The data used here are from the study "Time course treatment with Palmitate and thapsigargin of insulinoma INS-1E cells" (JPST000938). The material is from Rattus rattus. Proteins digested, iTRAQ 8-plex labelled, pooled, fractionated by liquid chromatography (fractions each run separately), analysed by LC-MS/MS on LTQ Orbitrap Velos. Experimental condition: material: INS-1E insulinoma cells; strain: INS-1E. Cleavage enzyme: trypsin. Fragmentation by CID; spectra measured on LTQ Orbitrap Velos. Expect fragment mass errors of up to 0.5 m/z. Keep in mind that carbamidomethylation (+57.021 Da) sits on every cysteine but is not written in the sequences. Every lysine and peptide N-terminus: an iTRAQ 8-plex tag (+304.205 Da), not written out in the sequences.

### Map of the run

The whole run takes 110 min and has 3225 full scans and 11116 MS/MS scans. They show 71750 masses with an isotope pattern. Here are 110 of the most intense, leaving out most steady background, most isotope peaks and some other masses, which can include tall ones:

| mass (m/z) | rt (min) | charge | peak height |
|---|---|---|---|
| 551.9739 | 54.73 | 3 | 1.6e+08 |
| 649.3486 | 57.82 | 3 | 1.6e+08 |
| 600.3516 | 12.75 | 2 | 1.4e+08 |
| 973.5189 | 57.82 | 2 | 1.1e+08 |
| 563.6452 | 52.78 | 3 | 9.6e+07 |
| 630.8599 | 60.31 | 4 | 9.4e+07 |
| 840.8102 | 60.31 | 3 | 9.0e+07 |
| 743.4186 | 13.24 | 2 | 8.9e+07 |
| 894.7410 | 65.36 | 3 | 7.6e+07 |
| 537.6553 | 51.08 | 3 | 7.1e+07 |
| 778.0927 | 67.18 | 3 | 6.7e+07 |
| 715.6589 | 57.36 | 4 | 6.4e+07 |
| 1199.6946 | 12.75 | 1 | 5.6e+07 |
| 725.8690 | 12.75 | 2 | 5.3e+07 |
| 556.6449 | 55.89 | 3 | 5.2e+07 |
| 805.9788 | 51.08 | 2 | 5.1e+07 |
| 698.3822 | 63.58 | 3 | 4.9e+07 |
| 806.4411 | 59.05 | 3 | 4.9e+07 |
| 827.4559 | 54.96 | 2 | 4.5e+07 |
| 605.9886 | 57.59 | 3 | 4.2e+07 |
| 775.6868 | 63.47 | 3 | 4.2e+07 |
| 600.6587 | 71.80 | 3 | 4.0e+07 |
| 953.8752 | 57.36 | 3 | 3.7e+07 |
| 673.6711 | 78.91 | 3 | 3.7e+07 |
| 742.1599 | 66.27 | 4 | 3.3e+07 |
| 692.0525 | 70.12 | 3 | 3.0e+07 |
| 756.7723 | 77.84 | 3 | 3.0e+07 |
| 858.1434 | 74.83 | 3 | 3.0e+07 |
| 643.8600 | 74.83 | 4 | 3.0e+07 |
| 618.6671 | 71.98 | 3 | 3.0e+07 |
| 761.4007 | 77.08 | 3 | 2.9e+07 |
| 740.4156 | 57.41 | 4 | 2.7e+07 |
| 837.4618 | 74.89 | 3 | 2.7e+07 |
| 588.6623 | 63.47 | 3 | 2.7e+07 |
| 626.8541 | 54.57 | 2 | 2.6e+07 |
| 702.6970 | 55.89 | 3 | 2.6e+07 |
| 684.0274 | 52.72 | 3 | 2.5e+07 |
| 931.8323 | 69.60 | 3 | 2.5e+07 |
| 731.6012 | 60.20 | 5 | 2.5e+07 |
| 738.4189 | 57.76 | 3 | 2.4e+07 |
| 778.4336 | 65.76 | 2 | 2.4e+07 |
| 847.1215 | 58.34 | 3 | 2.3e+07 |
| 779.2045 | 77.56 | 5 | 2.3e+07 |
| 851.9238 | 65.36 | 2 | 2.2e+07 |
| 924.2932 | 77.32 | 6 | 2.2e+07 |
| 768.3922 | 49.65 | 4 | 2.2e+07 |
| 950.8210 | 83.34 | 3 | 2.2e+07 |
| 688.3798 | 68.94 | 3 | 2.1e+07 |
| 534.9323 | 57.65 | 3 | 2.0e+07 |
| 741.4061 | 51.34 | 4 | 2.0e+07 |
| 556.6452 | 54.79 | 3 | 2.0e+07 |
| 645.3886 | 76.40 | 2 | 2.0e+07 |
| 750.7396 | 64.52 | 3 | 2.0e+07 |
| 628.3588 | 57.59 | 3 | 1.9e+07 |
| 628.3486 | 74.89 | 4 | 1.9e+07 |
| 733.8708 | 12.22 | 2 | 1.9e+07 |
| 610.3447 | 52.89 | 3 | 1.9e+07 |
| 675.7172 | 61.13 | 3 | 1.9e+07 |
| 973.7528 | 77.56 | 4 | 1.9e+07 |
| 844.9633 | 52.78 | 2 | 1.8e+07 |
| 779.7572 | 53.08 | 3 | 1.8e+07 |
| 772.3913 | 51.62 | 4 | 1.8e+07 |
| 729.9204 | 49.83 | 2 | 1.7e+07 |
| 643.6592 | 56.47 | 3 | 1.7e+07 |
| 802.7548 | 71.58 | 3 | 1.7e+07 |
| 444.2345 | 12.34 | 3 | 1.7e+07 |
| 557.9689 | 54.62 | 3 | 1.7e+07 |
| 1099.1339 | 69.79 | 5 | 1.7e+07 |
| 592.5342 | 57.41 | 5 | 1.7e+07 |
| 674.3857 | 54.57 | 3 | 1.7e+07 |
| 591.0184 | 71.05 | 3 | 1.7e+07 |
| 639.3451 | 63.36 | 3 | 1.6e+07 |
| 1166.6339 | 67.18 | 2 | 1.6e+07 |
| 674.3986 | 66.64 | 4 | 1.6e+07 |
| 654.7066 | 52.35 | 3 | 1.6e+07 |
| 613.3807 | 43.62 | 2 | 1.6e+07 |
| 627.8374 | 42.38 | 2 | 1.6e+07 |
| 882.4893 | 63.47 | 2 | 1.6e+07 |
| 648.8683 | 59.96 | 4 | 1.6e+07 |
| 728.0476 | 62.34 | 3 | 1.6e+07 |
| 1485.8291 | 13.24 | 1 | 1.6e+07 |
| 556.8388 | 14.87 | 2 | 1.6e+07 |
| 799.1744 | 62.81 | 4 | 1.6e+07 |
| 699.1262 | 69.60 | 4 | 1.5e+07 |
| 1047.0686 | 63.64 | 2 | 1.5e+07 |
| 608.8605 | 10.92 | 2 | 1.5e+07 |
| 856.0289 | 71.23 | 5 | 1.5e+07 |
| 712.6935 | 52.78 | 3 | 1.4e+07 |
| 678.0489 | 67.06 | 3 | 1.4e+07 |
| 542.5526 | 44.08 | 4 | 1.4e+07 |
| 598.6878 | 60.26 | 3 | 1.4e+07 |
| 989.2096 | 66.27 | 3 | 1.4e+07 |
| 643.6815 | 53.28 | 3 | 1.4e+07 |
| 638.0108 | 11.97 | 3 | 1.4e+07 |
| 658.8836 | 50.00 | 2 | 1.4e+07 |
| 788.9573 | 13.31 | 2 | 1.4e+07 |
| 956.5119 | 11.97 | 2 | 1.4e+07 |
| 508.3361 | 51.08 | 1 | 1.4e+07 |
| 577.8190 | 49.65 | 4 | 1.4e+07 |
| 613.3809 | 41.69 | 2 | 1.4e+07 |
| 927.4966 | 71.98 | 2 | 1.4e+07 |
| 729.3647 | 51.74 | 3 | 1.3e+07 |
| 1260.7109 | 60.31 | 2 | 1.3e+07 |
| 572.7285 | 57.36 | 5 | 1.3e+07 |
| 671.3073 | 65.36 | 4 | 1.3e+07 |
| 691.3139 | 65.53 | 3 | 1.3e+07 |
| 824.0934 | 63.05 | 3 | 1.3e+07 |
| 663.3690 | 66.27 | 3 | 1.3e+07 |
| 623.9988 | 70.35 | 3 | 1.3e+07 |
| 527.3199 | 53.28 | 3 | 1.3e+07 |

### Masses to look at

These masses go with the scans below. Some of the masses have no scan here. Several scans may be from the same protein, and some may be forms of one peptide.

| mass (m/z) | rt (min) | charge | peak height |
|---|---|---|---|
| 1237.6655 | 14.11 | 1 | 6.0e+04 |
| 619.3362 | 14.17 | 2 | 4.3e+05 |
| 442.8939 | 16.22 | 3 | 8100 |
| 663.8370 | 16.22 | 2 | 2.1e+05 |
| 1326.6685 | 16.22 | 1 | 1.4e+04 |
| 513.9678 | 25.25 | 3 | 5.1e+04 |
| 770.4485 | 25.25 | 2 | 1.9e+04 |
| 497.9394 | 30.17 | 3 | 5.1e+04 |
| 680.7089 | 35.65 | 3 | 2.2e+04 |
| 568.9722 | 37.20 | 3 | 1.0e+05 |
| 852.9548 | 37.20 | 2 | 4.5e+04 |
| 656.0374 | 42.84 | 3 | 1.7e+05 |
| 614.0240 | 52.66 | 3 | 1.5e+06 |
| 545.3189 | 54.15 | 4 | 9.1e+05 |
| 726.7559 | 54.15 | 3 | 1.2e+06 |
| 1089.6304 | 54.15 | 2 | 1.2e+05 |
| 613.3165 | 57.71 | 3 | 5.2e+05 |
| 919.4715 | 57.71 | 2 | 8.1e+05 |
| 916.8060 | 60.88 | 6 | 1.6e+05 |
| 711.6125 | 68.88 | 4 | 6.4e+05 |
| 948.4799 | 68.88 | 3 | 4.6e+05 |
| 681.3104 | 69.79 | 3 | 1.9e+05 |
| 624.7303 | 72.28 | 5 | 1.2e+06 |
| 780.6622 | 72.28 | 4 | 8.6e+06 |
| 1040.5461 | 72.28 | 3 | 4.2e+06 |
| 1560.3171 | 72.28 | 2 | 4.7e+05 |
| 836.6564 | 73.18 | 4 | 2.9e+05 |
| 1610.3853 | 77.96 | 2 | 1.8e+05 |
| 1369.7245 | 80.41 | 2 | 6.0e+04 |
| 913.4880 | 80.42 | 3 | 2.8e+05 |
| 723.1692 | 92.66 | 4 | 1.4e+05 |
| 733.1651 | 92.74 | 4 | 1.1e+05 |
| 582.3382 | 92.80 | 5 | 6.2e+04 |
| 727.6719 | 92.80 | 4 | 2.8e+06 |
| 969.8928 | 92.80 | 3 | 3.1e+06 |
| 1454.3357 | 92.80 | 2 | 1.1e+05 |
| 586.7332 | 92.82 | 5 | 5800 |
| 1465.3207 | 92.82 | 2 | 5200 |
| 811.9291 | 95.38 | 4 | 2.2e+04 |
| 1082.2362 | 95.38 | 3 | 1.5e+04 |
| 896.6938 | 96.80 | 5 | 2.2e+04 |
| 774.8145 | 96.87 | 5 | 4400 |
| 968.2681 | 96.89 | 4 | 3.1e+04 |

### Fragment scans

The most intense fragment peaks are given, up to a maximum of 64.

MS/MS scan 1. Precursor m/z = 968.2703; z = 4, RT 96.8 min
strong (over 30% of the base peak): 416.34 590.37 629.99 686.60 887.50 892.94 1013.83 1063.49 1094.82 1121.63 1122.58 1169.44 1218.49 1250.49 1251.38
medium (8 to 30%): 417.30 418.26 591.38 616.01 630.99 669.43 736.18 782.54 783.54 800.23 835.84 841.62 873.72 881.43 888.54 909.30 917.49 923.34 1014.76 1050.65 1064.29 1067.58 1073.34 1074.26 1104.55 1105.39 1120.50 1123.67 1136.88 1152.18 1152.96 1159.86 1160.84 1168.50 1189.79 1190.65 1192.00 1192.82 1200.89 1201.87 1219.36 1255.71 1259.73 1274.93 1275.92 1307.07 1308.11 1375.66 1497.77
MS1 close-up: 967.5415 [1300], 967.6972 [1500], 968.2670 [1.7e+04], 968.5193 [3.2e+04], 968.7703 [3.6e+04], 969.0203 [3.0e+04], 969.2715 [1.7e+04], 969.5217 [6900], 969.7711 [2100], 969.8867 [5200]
Peptide: LGDPAEYAHLVQM[Oxidation]VIENPFLNGEVIRLDGAIR (good)
Matched peaks:
590.37	b3
1121.63	b8
629.99	b9^2+
416.34	y4
1013.83	y18^2+
1122.58	b8 iso1
1250.49	y22^2+
686.60	b10^2+
892.94	y16^2+
1063.49	y19^2+
887.50	b6
1200.89	y21^2+
591.38	b3 iso1
736.18	b11^2+
1307.07	y23^2+
1136.88	y20^2+
800.23	b12^2+ or y7
418.26	b1
417.30	y4 iso1
873.72	b13^2+
923.34	b14^2+
1050.65	b7
888.54	b6 iso1
669.43	b4-H2O
917.49	y24^3+
1375.66	y24^2+
783.54	y7-NH3
782.54	y7-H2O

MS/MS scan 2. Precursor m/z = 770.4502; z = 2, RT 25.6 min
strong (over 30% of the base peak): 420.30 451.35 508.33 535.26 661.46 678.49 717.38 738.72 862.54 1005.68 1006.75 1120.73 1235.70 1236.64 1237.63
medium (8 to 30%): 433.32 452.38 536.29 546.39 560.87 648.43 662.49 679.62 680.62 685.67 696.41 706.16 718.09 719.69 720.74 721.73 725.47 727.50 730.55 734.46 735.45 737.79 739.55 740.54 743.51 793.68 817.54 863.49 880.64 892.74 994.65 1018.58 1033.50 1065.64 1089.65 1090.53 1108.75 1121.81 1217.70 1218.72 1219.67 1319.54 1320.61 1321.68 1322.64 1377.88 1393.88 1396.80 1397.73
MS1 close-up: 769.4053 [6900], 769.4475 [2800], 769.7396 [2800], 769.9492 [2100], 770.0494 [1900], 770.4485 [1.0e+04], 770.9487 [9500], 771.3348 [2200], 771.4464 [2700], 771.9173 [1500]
Peptide: DDIVDRAK (firm)
Matched peaks:
678.49	y3
862.54	b5
535.26	b2
1005.68	y6
420.30	b1
1120.73	y7
661.46	y3-NH3
451.35	y1
1006.75	y6 iso1
1121.81	y7 iso1
863.49	b5 iso1
679.62	y3 iso1
892.74	y5
793.68	y4
648.43	b3
536.29	b2 iso1
433.32	y1-H2O
560.87	y7^2+
1089.65	b7
1018.58	b6
662.49	y3-NH3 iso1
1090.53	b7 iso1
452.38	y1 iso1

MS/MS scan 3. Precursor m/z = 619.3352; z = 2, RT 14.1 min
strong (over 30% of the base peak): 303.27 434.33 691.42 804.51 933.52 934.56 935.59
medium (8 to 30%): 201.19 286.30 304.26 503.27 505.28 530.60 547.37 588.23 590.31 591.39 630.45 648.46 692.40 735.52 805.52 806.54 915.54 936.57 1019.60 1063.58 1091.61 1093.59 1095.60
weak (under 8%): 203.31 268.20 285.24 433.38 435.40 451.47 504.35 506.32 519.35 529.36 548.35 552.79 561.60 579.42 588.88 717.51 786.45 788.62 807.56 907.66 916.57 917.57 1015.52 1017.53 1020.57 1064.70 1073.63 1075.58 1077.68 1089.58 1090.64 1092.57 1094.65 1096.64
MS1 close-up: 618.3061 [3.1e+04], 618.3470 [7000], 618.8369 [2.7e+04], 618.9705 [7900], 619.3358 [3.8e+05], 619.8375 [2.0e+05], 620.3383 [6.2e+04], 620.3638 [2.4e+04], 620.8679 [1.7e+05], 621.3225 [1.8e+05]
Peptide: ELTSAEQR (firm)
Matched peaks:
804.51	y7
935.59	b6
303.27	y2
434.33	b1
691.42	y6
805.52	y7 iso1
590.31	y5
547.37	b2
936.57	b6 iso1
806.54	b5
591.39	y5 iso1
286.30	y2-NH3
692.40	y6 iso1
648.46	b3
630.45	b3-H2O
1063.58	b7
503.27	y4
735.52	b4
519.35	a2
788.62	b5-H2O
435.40	b1 iso1
717.51	b4-H2O
907.66	a6
1064.70	b7 iso1
807.56	b5 iso1
548.35	b2 iso1
529.36	b2-H2O
786.45	y7-H2O
285.24	y2-H2O

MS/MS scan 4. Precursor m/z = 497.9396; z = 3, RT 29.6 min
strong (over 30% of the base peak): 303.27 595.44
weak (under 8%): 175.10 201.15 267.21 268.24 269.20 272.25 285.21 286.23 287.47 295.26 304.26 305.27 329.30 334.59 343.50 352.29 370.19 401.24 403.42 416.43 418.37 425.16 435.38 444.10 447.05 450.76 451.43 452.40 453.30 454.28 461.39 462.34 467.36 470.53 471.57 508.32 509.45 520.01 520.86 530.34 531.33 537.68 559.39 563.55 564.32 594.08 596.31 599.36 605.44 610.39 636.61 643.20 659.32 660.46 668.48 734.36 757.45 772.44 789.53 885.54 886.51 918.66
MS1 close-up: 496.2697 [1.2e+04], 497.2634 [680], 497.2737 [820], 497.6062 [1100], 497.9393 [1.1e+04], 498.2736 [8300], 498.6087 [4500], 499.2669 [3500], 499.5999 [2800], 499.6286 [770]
Peptide: LLEEERDQR (firm)
Matched peaks:
595.44	b7^2+
303.27	y2
418.37	b1
286.23	y2-NH3
401.24	y3-NH3
789.53	b4
352.29	y5^2+
660.46	b3
285.21	y2-H2O
175.10	y1
918.66	b5

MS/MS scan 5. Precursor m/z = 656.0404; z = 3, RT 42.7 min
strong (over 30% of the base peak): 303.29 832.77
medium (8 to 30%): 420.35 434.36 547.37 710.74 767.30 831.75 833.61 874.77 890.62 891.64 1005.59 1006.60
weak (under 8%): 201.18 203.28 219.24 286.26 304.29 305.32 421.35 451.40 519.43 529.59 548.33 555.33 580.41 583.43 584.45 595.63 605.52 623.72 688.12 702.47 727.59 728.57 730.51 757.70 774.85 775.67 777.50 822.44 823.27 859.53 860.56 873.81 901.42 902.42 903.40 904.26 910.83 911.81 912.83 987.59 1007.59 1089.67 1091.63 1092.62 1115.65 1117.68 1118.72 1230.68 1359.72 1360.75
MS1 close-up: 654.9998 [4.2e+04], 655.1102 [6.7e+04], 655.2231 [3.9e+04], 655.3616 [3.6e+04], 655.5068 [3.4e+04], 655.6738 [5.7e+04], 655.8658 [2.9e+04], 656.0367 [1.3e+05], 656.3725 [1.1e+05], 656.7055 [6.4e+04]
Peptide: ELPLKTEEDQR (good)
Matched peaks:
832.77	b9^2+
303.29	y2
547.37	y4
434.36	b1
710.74	b7^2+ or y9^2+
767.30	y10^2+
286.26	y2-NH3
777.50	y6
595.63	b5^2+
548.33	y4 iso1
519.43	a2
605.52	y7^2+
757.70	b4

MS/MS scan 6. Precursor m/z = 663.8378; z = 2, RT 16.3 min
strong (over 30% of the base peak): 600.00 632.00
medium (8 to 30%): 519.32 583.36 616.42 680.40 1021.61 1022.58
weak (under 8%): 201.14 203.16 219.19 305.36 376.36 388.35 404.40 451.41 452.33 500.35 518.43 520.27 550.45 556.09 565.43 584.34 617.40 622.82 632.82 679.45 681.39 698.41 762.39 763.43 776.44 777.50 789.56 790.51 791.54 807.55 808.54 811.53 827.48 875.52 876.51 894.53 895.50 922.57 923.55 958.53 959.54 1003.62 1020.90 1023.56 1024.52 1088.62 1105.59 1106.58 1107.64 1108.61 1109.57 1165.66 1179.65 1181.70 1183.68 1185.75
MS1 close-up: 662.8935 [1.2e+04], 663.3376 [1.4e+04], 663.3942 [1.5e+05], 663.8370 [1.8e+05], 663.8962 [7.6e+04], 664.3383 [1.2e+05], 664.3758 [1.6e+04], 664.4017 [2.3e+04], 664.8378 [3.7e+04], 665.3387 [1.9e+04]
Peptide: M[Oxidation]IDM[Oxidation]PVER (good)
Matched peaks:
680.40	b3
875.52	y7
681.39	b3 iso1
500.35	y4
876.51	y7 iso1

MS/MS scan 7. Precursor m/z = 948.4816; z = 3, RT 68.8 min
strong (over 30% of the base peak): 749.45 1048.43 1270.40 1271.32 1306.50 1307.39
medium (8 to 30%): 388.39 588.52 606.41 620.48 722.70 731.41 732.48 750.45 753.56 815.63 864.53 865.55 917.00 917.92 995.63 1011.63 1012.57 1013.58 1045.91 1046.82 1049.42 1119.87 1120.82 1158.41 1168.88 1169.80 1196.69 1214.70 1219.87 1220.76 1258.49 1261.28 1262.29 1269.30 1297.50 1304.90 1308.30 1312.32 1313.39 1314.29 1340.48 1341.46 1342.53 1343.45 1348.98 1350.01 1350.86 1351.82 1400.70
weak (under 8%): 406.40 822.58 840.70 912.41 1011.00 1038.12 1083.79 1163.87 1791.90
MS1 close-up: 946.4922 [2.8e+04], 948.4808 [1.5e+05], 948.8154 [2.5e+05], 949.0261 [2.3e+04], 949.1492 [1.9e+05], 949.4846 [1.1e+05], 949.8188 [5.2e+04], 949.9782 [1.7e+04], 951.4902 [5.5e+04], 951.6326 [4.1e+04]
Peptide: TTVFSCTLGEKFDETTADGR (firm)
Matched peaks:
749.45	y7
1048.43	b13^2+
1306.50	b18^2+
864.53	y8
1119.87	y17^2+
1219.87	y19^2+
1011.63	y9
606.41	b3
750.45	y7 iso1
731.41	y7-H2O
620.48	y6
1400.70	b10
1214.70	b8
815.63	y12^2+
753.56	b4
588.52	b3-H2O
865.55	y8 iso1
917.00	b11^2+
722.70	y10^2+
1045.91	y16^2+
1196.69	b8-H2O
1083.79	b7-H2O
822.58	b5-H2O
840.70	b5
406.40	b1

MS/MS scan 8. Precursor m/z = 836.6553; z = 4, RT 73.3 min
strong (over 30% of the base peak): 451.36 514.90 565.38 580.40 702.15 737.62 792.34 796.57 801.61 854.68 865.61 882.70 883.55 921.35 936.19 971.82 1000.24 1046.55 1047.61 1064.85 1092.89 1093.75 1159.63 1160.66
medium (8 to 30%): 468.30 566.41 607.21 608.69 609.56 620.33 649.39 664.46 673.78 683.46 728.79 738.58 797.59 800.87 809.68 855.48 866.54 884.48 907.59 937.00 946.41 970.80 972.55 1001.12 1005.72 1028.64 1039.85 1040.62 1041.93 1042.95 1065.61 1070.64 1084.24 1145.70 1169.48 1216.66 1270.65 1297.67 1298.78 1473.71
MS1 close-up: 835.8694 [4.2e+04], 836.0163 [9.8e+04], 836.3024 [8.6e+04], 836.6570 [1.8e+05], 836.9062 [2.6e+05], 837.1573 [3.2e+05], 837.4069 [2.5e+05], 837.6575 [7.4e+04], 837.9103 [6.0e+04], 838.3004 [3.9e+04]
Peptide: YTNLSYIGEGAYGM[Dioxidation]VCSAYDNLNK (good)
Matched peaks:
1046.55	b6
854.68	y12^2+
565.38	y2
936.19	y13^2+
1159.63	b7
1000.24	y15^2+
1047.61	b6 iso1
971.82	y14^2+
1160.66	b7 iso1
796.57	b4
792.34	y4
451.36	y1
1064.85	y16^2+
907.59	y5
566.41	y2 iso1
1070.64	y6
1473.71	b11
683.46	b3
1028.64	b6-H2O
468.30	b1
797.59	b4 iso1
1216.66	b8

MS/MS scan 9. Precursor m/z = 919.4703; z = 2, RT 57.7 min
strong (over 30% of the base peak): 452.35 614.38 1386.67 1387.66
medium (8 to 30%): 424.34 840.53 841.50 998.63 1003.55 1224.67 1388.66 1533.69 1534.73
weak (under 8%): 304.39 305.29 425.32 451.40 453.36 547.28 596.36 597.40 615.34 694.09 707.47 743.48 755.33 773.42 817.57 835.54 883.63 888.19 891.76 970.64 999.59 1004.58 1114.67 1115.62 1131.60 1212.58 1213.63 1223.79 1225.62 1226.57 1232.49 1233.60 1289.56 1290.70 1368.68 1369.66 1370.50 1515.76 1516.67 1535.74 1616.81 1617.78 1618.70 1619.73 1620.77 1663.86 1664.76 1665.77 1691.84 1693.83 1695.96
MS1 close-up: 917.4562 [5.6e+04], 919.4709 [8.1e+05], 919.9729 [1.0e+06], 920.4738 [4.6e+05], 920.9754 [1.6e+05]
Peptide: FPGTQYPEPGGLDR (firm)
Matched peaks:
1386.67	y13
1387.66	y13 iso1
452.35	b1
614.38	y6
840.53	y8
1224.67	b8
424.34	a1
841.50	y8 iso1
998.63	b6
1003.55	y9
1225.62	b8 iso1
615.34	y6 iso1
453.36	b1 iso1
1004.58	y9 iso1
1369.66	y13-NH3
835.54	b5
1663.86	b13
1368.68	y13-H2O
1664.76	b13 iso1
1114.67	y10-NH3
999.59	b6 iso1
1289.56	y12
1131.60	y10
694.09	y13^2+
1290.70	y12 iso1
1370.50	y13-NH3 iso1
707.47	b4
1115.62	y10-NH3 iso1

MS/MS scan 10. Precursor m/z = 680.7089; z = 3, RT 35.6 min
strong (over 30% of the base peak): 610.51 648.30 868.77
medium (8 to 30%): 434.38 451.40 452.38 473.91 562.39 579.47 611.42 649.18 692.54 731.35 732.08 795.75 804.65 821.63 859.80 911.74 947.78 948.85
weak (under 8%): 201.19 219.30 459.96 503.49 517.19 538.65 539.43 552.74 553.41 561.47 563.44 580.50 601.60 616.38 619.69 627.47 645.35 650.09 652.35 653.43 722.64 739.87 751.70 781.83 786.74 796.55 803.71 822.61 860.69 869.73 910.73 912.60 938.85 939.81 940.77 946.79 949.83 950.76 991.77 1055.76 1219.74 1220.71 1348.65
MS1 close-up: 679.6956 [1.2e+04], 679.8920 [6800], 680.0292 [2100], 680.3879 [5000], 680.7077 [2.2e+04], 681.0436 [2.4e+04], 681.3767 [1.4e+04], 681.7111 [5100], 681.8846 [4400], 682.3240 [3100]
Peptide: ERVQESADELQK (firm)
Matched peaks:
610.51	b8^2+
451.40	y1
795.75	b11^2+ or y11-NH3^2+
562.39	y2-NH3 or a2
731.35	b10^2+
821.63	y4
579.47	y2
452.38	y1 iso1
434.38	b1
473.91	b5^2+
692.54	y3
561.47	y2-H2O
822.61	y4 iso1
1219.74	b8
1348.65	b9
1220.71	b8 iso1
580.50	y2 iso1

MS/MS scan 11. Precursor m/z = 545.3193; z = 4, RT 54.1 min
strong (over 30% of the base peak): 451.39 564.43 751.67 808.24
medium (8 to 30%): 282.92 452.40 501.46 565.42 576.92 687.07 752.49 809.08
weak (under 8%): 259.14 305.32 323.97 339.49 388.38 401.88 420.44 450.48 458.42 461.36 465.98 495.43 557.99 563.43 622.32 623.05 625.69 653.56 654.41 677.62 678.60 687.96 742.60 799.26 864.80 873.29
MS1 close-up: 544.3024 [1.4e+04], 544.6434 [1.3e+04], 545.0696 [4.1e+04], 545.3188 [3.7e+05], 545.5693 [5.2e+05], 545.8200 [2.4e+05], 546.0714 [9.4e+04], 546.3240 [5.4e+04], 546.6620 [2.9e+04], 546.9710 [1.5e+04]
Peptide: DIIRQPSEEEIIK (firm)
Matched peaks:
751.67	b10^2+
808.24	b11^2+
451.39	y1
564.43	y2
687.07	b9^2+
282.92	y2^2+
452.40	y1 iso1
565.42	y2 iso1
622.32	b8^2+
557.99	b7^2+
677.62	y3
465.98	b5^2+
339.49	y3^2+
678.60	y3 iso1

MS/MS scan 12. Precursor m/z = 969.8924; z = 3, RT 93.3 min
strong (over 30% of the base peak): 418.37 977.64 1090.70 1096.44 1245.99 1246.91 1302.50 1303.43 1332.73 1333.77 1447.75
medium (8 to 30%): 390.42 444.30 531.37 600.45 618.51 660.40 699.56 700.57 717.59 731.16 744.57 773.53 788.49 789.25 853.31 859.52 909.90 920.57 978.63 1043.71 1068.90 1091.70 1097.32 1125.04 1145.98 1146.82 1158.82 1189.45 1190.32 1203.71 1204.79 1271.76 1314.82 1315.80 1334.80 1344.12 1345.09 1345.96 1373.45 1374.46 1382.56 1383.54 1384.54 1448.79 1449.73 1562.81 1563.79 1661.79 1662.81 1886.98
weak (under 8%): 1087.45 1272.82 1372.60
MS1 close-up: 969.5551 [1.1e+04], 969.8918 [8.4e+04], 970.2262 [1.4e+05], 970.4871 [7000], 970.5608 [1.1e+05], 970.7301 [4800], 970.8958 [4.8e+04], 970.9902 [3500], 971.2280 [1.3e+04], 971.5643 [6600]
Peptide: ILSVPKVDDEILGFISEATPR (firm)
Matched peaks:
1096.44	y17^2+
1245.99	y20^2+
418.37	b1
1090.70	y10
1447.75	y13
1332.73	y12
977.64	y9
1333.77	y12 iso1
699.56	b4-H2O
731.16	b8^2+ or y17^3+
1189.45	y19^2+
1448.79	y13 iso1
788.49	b9^2+
531.37	b2
717.59	b4
1091.70	y10 iso1
773.53	y7
978.63	y9 iso1
853.31	b10^2+
600.45	b3-H2O
1145.98	y18^2+
1203.71	y11
909.90	b11^2+
920.57	y8
660.40	y6
618.51	b3
444.30	y4
1562.81	y14
1204.79	y11 iso1
700.57	b4-H2O iso1
390.42	a1
1662.81	y15 iso1
1661.79	y15
1314.82	y12-H2O
1125.04	b15^2+
1563.79	y14 iso1
1315.80	y12-H2O iso1
1087.45	y17-H2O^2+

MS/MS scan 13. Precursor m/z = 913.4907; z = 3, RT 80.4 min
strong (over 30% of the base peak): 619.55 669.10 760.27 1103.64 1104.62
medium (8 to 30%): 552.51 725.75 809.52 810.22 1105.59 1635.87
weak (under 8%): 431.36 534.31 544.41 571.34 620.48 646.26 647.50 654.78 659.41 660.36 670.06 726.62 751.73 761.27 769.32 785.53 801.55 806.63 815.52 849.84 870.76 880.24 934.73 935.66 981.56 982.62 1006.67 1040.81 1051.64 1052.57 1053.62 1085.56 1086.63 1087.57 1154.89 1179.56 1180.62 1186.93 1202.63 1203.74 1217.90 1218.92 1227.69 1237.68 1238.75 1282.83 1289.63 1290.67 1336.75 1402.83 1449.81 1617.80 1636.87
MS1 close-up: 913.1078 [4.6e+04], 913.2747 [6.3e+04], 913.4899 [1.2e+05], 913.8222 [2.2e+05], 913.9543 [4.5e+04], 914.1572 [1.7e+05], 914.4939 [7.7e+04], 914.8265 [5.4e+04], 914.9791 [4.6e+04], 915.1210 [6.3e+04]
Peptide: YLGM[Oxidation]PVANAVISVPAEFDLQQR (firm)
Matched peaks:
1103.64	y9
1104.62	y9 iso1
669.10	b10^2+
619.55	b9^2+
760.27	b12-H2O^2+
725.75	b11^2+
809.52	b13-H2O^2+
552.51	y9^2+
1635.87	b13
1052.57	b7
1636.87	b13 iso1
785.53	b4
1237.68	b9
1289.63	y11
1336.75	b10
659.41	y5
1086.63	y9-NH3
1202.63	y10
1290.67	y11 iso1
1053.62	b7 iso1
1238.75	b9 iso1
981.56	b6
1085.56	y9-H2O
1282.83	b21^2+
660.36	y5 iso1
431.36	y3
1402.83	y12
1449.81	b11
1203.74	y10 iso1
1087.57	y9-NH3 iso1
982.62	b6 iso1

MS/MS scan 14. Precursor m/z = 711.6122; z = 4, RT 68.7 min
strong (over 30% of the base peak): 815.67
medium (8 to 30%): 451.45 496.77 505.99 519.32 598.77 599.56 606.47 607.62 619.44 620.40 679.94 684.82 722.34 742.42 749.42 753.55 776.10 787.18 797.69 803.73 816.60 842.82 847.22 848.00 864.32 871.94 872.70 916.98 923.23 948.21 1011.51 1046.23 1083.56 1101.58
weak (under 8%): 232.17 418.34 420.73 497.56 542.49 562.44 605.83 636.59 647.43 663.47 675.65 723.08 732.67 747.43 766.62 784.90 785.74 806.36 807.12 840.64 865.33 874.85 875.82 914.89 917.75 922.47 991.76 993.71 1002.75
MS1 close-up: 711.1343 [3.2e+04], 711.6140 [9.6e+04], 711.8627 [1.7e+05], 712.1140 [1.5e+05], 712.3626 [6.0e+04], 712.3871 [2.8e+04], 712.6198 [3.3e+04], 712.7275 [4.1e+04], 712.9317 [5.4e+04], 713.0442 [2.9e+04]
Same neutral mass as scan 7, in a different charge state and at about the same time. Recurring here: scan 7's b11^2+, y6, y7, y8, y9, y10^2+, y12^2+ and y16^2+.
Peptide: TTVFSCTLGEKFDETTADGR (firm)
Matched peaks:
815.67	y12^2+
606.47	b3
787.18	y11^2+
864.32	y8
753.55	b4
871.94	y13^2+
620.40	y6
1083.56	b7-H2O
519.32	y5
607.62	b3 iso1
1011.51	y9
749.42	y7
722.34	y10^2+
916.98	b11^2+
1046.23	y16^2+
1101.58	b7
865.33	y8 iso1
922.47	y14^2+
418.34	y4
1002.75	y15^2+
840.64	b5
232.17	y2

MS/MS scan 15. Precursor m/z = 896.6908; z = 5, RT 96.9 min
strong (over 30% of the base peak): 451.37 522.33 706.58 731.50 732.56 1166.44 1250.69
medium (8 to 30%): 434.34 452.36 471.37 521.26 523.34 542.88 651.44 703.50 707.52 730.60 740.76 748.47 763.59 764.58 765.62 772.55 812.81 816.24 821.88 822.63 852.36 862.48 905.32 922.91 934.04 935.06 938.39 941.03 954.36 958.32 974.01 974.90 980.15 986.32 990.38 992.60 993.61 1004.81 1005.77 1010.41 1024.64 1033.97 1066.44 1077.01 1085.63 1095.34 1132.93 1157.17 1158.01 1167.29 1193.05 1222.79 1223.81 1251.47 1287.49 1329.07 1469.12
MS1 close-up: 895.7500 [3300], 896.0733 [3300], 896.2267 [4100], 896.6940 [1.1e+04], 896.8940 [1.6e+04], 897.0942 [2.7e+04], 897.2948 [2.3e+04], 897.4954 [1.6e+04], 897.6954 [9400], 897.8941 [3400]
Peptide: ESPLPGQANNVLVLDRPLLIETYVGLM[Oxidation]SFINNEAK (good)
Matched peaks:
731.50	b4
706.58	b11^2+
522.33	y2
451.37	y1
732.56	b4 iso1
1250.69	y31^3+
1166.44	b19^2+
1222.79	b20^2+
1004.81	b16^2+
772.55	y11^2+
862.48	y5-NH3
765.62	y4
992.60	y6
703.50	a4
521.26	b2
1469.12	b24^2+
523.34	y2 iso1
993.61	y6 iso1
651.44	y3
1157.17	b19-H2O^2+
1287.49	b21^2+
452.36	y1 iso1
748.47	y4-NH3
434.34	b1

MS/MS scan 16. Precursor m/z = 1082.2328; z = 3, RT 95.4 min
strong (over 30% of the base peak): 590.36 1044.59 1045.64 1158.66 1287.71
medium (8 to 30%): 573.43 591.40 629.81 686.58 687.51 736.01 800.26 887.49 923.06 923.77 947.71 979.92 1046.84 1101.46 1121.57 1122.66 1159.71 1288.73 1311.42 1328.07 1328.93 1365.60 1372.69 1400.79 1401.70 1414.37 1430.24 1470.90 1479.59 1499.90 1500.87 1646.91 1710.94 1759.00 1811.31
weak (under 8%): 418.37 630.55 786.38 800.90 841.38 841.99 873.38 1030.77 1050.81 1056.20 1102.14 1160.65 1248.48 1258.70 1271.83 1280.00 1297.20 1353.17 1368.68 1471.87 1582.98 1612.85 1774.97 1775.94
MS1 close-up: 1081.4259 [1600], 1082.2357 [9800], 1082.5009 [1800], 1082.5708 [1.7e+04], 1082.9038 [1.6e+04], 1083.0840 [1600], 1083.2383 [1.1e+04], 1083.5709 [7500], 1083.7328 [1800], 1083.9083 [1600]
Relative to scan 1, the neutral mass is about 625.38 Da lighter. The peaks in common include that scan's b3, b6, b8, b9^2+, b10^2+, b11^2+, b13^2+ and b14^2+.
Peptide: LGDPAEYAHLVQM[Oxidation]VIENPFLNGEVIR (firm)
Matched peaks:
1044.59	y9
1158.66	y10
590.36	b3
1287.71	y11
1045.64	y9 iso1
800.26	b12^2+
1288.73	y11 iso1
1401.70	y12 iso1
1400.79	y12
1159.71	y10 iso1
1121.57	b8
629.81	b9^2+
979.92	b15^2+
1101.46	b17^2+
736.01	b11^2+
1470.90	b11
887.49	b6
1122.66	b8 iso1
686.58	b10^2+
1479.59	b24^2+
923.06	b14^2+
591.40	b3 iso1
1499.90	y13
1646.91	y14
1414.37	y25^2+
573.43	y5
1365.60	b22^2+
873.38	b13^2+
1258.70	b9
418.37	b1
1775.94	y15 iso1
1774.97	y15
1471.87	b11 iso1

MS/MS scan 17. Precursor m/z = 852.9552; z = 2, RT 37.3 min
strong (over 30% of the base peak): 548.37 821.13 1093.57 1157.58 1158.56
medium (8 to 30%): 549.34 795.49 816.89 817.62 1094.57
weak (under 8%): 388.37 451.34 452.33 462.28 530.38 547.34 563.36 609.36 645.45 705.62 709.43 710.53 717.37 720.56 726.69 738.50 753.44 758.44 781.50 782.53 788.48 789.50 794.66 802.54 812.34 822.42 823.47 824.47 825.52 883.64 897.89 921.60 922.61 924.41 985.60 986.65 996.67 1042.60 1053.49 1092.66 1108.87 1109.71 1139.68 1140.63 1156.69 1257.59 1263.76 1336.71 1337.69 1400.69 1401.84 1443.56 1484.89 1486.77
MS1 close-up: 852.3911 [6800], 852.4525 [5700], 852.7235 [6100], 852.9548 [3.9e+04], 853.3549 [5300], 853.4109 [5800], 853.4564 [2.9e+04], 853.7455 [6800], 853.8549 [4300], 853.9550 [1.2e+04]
Peptide: M[Oxidation]QELYGDPK (firm)
Matched peaks:
548.37	y2
1157.58	b7
1158.56	b7 iso1
549.34	y2 iso1
530.38	y2-H2O
985.60	b5
822.42	b4
451.34	y1
645.45	y3-H2O
709.43	b3
1042.60	b6
996.67	y6
823.47	b4 iso1
720.56	y4
883.64	y5
986.65	b5 iso1

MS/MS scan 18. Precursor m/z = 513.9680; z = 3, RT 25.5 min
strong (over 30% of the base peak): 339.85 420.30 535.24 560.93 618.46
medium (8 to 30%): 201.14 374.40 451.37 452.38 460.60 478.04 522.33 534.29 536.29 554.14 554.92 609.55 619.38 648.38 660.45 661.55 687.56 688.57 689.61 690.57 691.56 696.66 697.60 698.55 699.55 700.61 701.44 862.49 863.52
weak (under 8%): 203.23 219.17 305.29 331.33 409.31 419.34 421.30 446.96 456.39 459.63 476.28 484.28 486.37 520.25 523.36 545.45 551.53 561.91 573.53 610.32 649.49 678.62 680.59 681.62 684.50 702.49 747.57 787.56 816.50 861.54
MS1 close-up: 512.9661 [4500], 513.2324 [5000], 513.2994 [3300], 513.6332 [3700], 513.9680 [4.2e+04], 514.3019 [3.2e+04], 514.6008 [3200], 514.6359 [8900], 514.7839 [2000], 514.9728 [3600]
Same neutral mass as scan 2, at another charge and at about the same time. Recurring here: scan 2's b1, b2, b3, b5, y1, y3 and y7^2+.
Peptide: DDIVDRAK (firm)
Matched peaks:
535.24	b2
420.30	b1
339.85	y3^2+
560.93	y7^2+
451.37	y1
862.49	b5
648.38	b3
522.33	y2
536.29	b2 iso1
863.52	b5 iso1
374.40	b4^2+ or y7^3+
660.45	y3-H2O
452.38	y1 iso1
678.62	y3
747.57	b4
446.96	y5^2+
545.45	b7^2+
421.30	b1 iso1
523.36	y2 iso1
649.49	b3 iso1

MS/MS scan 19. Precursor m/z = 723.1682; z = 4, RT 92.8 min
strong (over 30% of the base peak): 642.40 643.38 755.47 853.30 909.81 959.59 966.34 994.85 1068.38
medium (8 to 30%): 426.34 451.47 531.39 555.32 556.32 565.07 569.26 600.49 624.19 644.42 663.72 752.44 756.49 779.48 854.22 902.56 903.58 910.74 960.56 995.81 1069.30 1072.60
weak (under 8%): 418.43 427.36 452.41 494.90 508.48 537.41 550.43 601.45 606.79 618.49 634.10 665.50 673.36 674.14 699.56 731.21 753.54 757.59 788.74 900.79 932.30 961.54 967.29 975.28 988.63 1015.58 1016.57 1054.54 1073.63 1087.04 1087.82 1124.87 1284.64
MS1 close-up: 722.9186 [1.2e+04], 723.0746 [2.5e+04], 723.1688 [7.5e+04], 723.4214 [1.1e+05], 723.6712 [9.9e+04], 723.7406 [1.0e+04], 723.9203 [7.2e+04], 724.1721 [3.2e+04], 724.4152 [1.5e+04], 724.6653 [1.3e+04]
Relative to scan 12, this peptide measures about 18.01 Da lighter. Recurring here: scan 12's b1, b2, b3, b9^2+, b10^2+, b11^2+ and b15^2+. Shifted by that mass: that scan's y4 to 426.34, y6 to 642.40, y7 to 755.47, y8 to 902.56, y9 to 959.59.
Peptide: ILSVPKVDDEILGFISEAT[Dehydrated]PR (fair); or ILSVPKVDDEILGFISE[Dehydrated]ATPR (speculative); or ILSVPKVDDEILGFIS[Dehydrated]EATPR (speculative)
Matched peaks under the best match:
642.40	y6
909.81	b11^2+
994.85	b13^2+
853.30	b10^2+
1068.38	b14^2+
959.59	y9
755.47	y7
643.38	y6 iso1
966.34	b12^2+
555.32	y5
426.34	y4
960.56	y9 iso1
902.56	y8
624.19	b6^2+
600.49	b3-H2O
756.49	y7 iso1
1072.60	y10
903.58	y8 iso1
556.32	y5 iso1
531.39	b2
418.43	b1
788.74	b9^2+
427.36	y4 iso1
731.21	b8^2+
1073.63	y10 iso1
618.49	b3
1124.87	b15^2+
601.45	b3-H2O iso1
699.56	b4-H2O

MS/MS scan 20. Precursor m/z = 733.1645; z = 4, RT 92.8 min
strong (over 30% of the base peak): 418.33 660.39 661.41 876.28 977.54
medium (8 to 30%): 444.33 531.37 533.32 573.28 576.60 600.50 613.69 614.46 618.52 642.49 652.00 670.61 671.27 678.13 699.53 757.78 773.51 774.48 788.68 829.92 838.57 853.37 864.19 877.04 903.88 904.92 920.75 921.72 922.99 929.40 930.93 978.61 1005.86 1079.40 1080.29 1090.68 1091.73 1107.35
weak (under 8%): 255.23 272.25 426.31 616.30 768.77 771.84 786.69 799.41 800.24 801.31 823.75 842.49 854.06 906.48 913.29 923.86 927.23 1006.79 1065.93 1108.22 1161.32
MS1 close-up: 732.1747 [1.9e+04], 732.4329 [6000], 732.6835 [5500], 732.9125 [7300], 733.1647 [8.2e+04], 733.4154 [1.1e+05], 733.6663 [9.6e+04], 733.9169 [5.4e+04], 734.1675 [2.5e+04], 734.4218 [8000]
Compared with scan 12, the neutral mass is about 21.97 Da heavier. The peaks in common include scan 12's b2, b3, b9^2+, y4, y6, y7, y9 and y10. Moved by the same mass, divided by the ion's charge: that scan's b10^2+ to 864.19, b11^2+ to 920.75, y17^2+ to 1107.35.
Peptide: ILSVPKVDDEILGFISEATPR with a sodium ion in place of a proton (+21.982 Da); the site is not settled (good)
Matched peaks:
660.39	y6
977.54	y9
418.33	b1
661.41	y6 iso1
773.51	y7
920.75	b11^2+
444.33	y4
978.61	y9 iso1
1005.86	b13^2+
678.13	y12^2+
864.19	b10^2+
573.28	y5
699.53	b4-H2O
788.68	b9^2+
1079.40	b14^2+
1107.35	y17^2+
774.48	y7 iso1
600.50	b3-H2O
618.52	b3
531.37	b2
1090.68	y10
426.31	y4-H2O
786.69	a5
842.49	y15^2+
272.25	y2
255.23	y2-NH3

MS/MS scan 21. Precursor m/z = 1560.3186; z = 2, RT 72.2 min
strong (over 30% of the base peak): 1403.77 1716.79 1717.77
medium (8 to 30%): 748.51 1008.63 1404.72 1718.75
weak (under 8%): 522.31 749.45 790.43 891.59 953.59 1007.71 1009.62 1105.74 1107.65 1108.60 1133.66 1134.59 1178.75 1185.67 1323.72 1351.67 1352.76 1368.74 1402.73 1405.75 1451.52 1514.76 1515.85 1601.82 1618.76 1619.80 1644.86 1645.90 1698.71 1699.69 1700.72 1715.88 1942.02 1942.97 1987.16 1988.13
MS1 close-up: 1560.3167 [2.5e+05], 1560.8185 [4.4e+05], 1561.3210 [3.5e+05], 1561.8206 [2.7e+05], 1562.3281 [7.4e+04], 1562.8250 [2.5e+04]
Peptide: RGPFELEAFYSDPQAVPYPEAK (firm)
Matched peaks:
1716.79	b12
1717.77	b12 iso1
1403.77	y10
1008.63	y6
1404.72	y10 iso1
748.51	y4
1009.62	y6 iso1
1133.66	b7
1699.69	b12-NH3
522.31	y2
749.45	y4 iso1
1107.65	y7
1698.71	b12-H2O
1351.67	b9
891.59	b5
1514.76	b10
1134.59	b7 iso1
1601.82	b11
1700.72	b12-NH3 iso1
1178.75	y8
1515.85	b10 iso1
1352.76	b9 iso1
1942.02	b14
1108.60	y7 iso1
1942.97	b14 iso1

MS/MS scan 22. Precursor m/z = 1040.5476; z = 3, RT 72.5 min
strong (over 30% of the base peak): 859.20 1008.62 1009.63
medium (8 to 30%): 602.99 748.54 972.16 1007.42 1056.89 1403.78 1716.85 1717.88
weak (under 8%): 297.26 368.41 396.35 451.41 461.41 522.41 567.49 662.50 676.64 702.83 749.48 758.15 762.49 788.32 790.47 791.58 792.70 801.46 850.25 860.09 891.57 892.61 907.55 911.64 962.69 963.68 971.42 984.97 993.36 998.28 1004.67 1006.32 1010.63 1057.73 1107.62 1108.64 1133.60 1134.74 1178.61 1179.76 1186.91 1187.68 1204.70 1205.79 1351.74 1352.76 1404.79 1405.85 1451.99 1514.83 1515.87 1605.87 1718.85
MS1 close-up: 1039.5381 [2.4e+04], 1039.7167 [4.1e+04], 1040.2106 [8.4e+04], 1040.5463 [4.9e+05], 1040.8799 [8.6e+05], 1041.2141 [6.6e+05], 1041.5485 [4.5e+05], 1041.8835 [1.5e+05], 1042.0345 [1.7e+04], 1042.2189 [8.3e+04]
Same neutral mass as scan 21, in a different charge state and at about the same time. Recurring here: that scan's b10, b12, y2, y4, y6, y7, y8 and y10.
Peptide: RGPFELEAFYSDPQAVPYPEAK (firm)
Matched peaks:
1008.62	y6
859.20	b12^2+
1009.63	y6 iso1
1007.42	b15^2+
1716.85	b12
1717.88	b12 iso1
748.54	y4
1056.89	b16^2+
1403.78	y10
602.99	b8^2+
971.42	b14^2+
1107.62	y7
1351.74	b9
1404.79	y10 iso1
1204.70	b8
1108.64	y7 iso1
567.49	b7^2+
1133.60	b7
749.48	y4 iso1
891.57	b5
1514.83	b10
1352.76	b9 iso1
1134.74	b7 iso1
522.41	y2
801.46	b11^2+
1515.87	b10 iso1
1178.61	y8
1205.79	b8 iso1
892.61	b5 iso1
762.49	b4
1605.87	y12
1179.76	y8 iso1

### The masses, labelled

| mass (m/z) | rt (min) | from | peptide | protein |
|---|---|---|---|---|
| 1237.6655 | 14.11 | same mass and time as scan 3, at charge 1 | ELTSAEQR | Golgb1 |
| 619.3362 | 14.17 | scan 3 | ELTSAEQR | Golgb1 |
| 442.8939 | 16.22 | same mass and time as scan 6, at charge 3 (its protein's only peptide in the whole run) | M[Oxidation]IDM[Oxidation]PVER | Rnps1 (rests on one peptide) |
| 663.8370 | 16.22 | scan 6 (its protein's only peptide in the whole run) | M[Oxidation]IDM[Oxidation]PVER | Rnps1 (rests on one peptide) |
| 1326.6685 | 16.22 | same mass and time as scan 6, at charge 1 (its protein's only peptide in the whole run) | M[Oxidation]IDM[Oxidation]PVER | Rnps1 (rests on one peptide) |
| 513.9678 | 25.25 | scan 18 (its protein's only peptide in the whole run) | DDIVDRAK | Gars1 (rests on one peptide) |
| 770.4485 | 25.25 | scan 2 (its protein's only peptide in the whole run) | DDIVDRAK | Gars1 (rests on one peptide) |
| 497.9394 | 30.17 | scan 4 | LLEEERDQR | Golgb1 |
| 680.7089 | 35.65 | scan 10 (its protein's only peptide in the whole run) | ERVQESADELQK | Arf5 (rests on one peptide) |
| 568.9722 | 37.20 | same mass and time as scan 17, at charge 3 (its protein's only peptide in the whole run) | M[Oxidation]QELYGDPK | Htatsf1 (rests on one peptide) |
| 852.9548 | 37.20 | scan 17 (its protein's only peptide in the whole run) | M[Oxidation]QELYGDPK | Htatsf1 (rests on one peptide) |
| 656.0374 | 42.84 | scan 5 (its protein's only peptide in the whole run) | ELPLKTEEDQR | Zbtb21 (rests on one peptide) |
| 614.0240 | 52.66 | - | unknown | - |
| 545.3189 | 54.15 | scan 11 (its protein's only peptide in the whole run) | DIIRQPSEEEIIK | Pea15 (rests on one peptide) |
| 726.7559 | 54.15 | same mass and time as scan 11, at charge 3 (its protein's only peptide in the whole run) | DIIRQPSEEEIIK | Pea15 (rests on one peptide) |
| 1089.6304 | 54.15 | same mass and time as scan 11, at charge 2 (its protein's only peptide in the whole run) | DIIRQPSEEEIIK | Pea15 (rests on one peptide) |
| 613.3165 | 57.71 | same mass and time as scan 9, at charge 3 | FPGTQYPEPGGLDR | C9h6orf132 |
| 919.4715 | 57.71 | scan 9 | FPGTQYPEPGGLDR | C9h6orf132 |
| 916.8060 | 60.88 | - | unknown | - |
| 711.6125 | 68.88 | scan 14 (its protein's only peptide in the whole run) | TTVFSCTLGEKFDETTADGR | Fabp5 (rests on one peptide) |
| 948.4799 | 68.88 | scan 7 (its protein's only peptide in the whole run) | TTVFSCTLGEKFDETTADGR | Fabp5 (rests on one peptide) |
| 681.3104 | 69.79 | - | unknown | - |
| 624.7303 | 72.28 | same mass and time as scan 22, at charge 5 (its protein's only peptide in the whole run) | RGPFELEAFYSDPQAVPYPEAK | Hsph1 (rests on one peptide) |
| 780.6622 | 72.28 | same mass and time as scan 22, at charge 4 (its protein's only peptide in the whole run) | RGPFELEAFYSDPQAVPYPEAK | Hsph1 (rests on one peptide) |
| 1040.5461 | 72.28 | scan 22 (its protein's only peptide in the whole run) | RGPFELEAFYSDPQAVPYPEAK | Hsph1 (rests on one peptide) |
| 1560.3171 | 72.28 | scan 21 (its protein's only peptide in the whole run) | RGPFELEAFYSDPQAVPYPEAK | Hsph1 (rests on one peptide) |
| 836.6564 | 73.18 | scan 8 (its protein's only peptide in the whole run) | YTNLSYIGEGAYGM[Dioxidation]VCSAYDNLNK | Mapk1 (rests on one peptide) |
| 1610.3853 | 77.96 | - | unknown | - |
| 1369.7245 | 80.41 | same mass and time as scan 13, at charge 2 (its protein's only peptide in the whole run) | YLGM[Oxidation]PVANAVISVPAEFDLQQR | Hspa13 (rests on one peptide) |
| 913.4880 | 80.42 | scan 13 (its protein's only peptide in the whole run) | YLGM[Oxidation]PVANAVISVPAEFDLQQR | Hspa13 (rests on one peptide) |
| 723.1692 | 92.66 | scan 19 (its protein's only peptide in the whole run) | ILSVPKVDDEILGFISEAT[Dehydrated]PR (site uncertain) | Tmpo (rests on one peptide) |
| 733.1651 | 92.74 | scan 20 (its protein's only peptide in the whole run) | ILSVPKVDDEILGFISEATPR plus a sodium ion in place of a proton (+21.982 Da), site not determined | Tmpo (rests on one peptide) |
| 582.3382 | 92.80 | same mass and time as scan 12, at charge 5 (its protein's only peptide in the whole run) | ILSVPKVDDEILGFISEATPR | Tmpo (rests on one peptide) |
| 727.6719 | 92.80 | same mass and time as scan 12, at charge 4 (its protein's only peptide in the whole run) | ILSVPKVDDEILGFISEATPR | Tmpo (rests on one peptide) |
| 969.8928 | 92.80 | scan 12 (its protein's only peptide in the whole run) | ILSVPKVDDEILGFISEATPR | Tmpo (rests on one peptide) |
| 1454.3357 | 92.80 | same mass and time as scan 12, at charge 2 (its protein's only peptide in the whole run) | ILSVPKVDDEILGFISEATPR | Tmpo (rests on one peptide) |
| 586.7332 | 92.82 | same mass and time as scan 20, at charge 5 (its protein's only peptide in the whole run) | ILSVPKVDDEILGFISEATPR + a sodium ion in place of a proton (+21.982 Da) (site open) | Tmpo (rests on one peptide) |
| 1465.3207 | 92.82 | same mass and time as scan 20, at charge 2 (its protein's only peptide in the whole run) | ILSVPKVDDEILGFISEATPR + a sodium ion in place of a proton (+21.982 Da) (site open) | Tmpo (rests on one peptide) |
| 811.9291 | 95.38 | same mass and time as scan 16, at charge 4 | LGDPAEYAHLVQM[Oxidation]VIENPFLNGEVIR | Hsd17b10 |
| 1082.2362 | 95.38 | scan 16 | LGDPAEYAHLVQM[Oxidation]VIENPFLNGEVIR | Hsd17b10 |
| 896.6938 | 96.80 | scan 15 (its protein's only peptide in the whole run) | ESPLPGQANNVLVLDRPLLIETYVGLM[Oxidation]SFINNEAK | Tprg1l (rests on one peptide) |
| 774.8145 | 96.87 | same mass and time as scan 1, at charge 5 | LGDPAEYAHLVQM[Oxidation]VIENPFLNGEVIRLDGAIR | Hsd17b10 |
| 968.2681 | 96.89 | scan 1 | LGDPAEYAHLVQM[Oxidation]VIENPFLNGEVIRLDGAIR | Hsd17b10 |

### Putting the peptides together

- Scans 1 and 16: 2 peptides of 3-hydroxyacyl-CoA dehydrogenase type-2 (Hsd17b10, O70351, Rattus norvegicus). These scans cover residues 227-258 of its 261 residues.
- Scans 3 and 4: 2 peptides of Golgin B1 (Golgb1, G3V6A8, Rattus norvegicus). These scans cover residues 287-294 and 3125-3133 of its 3228 residues.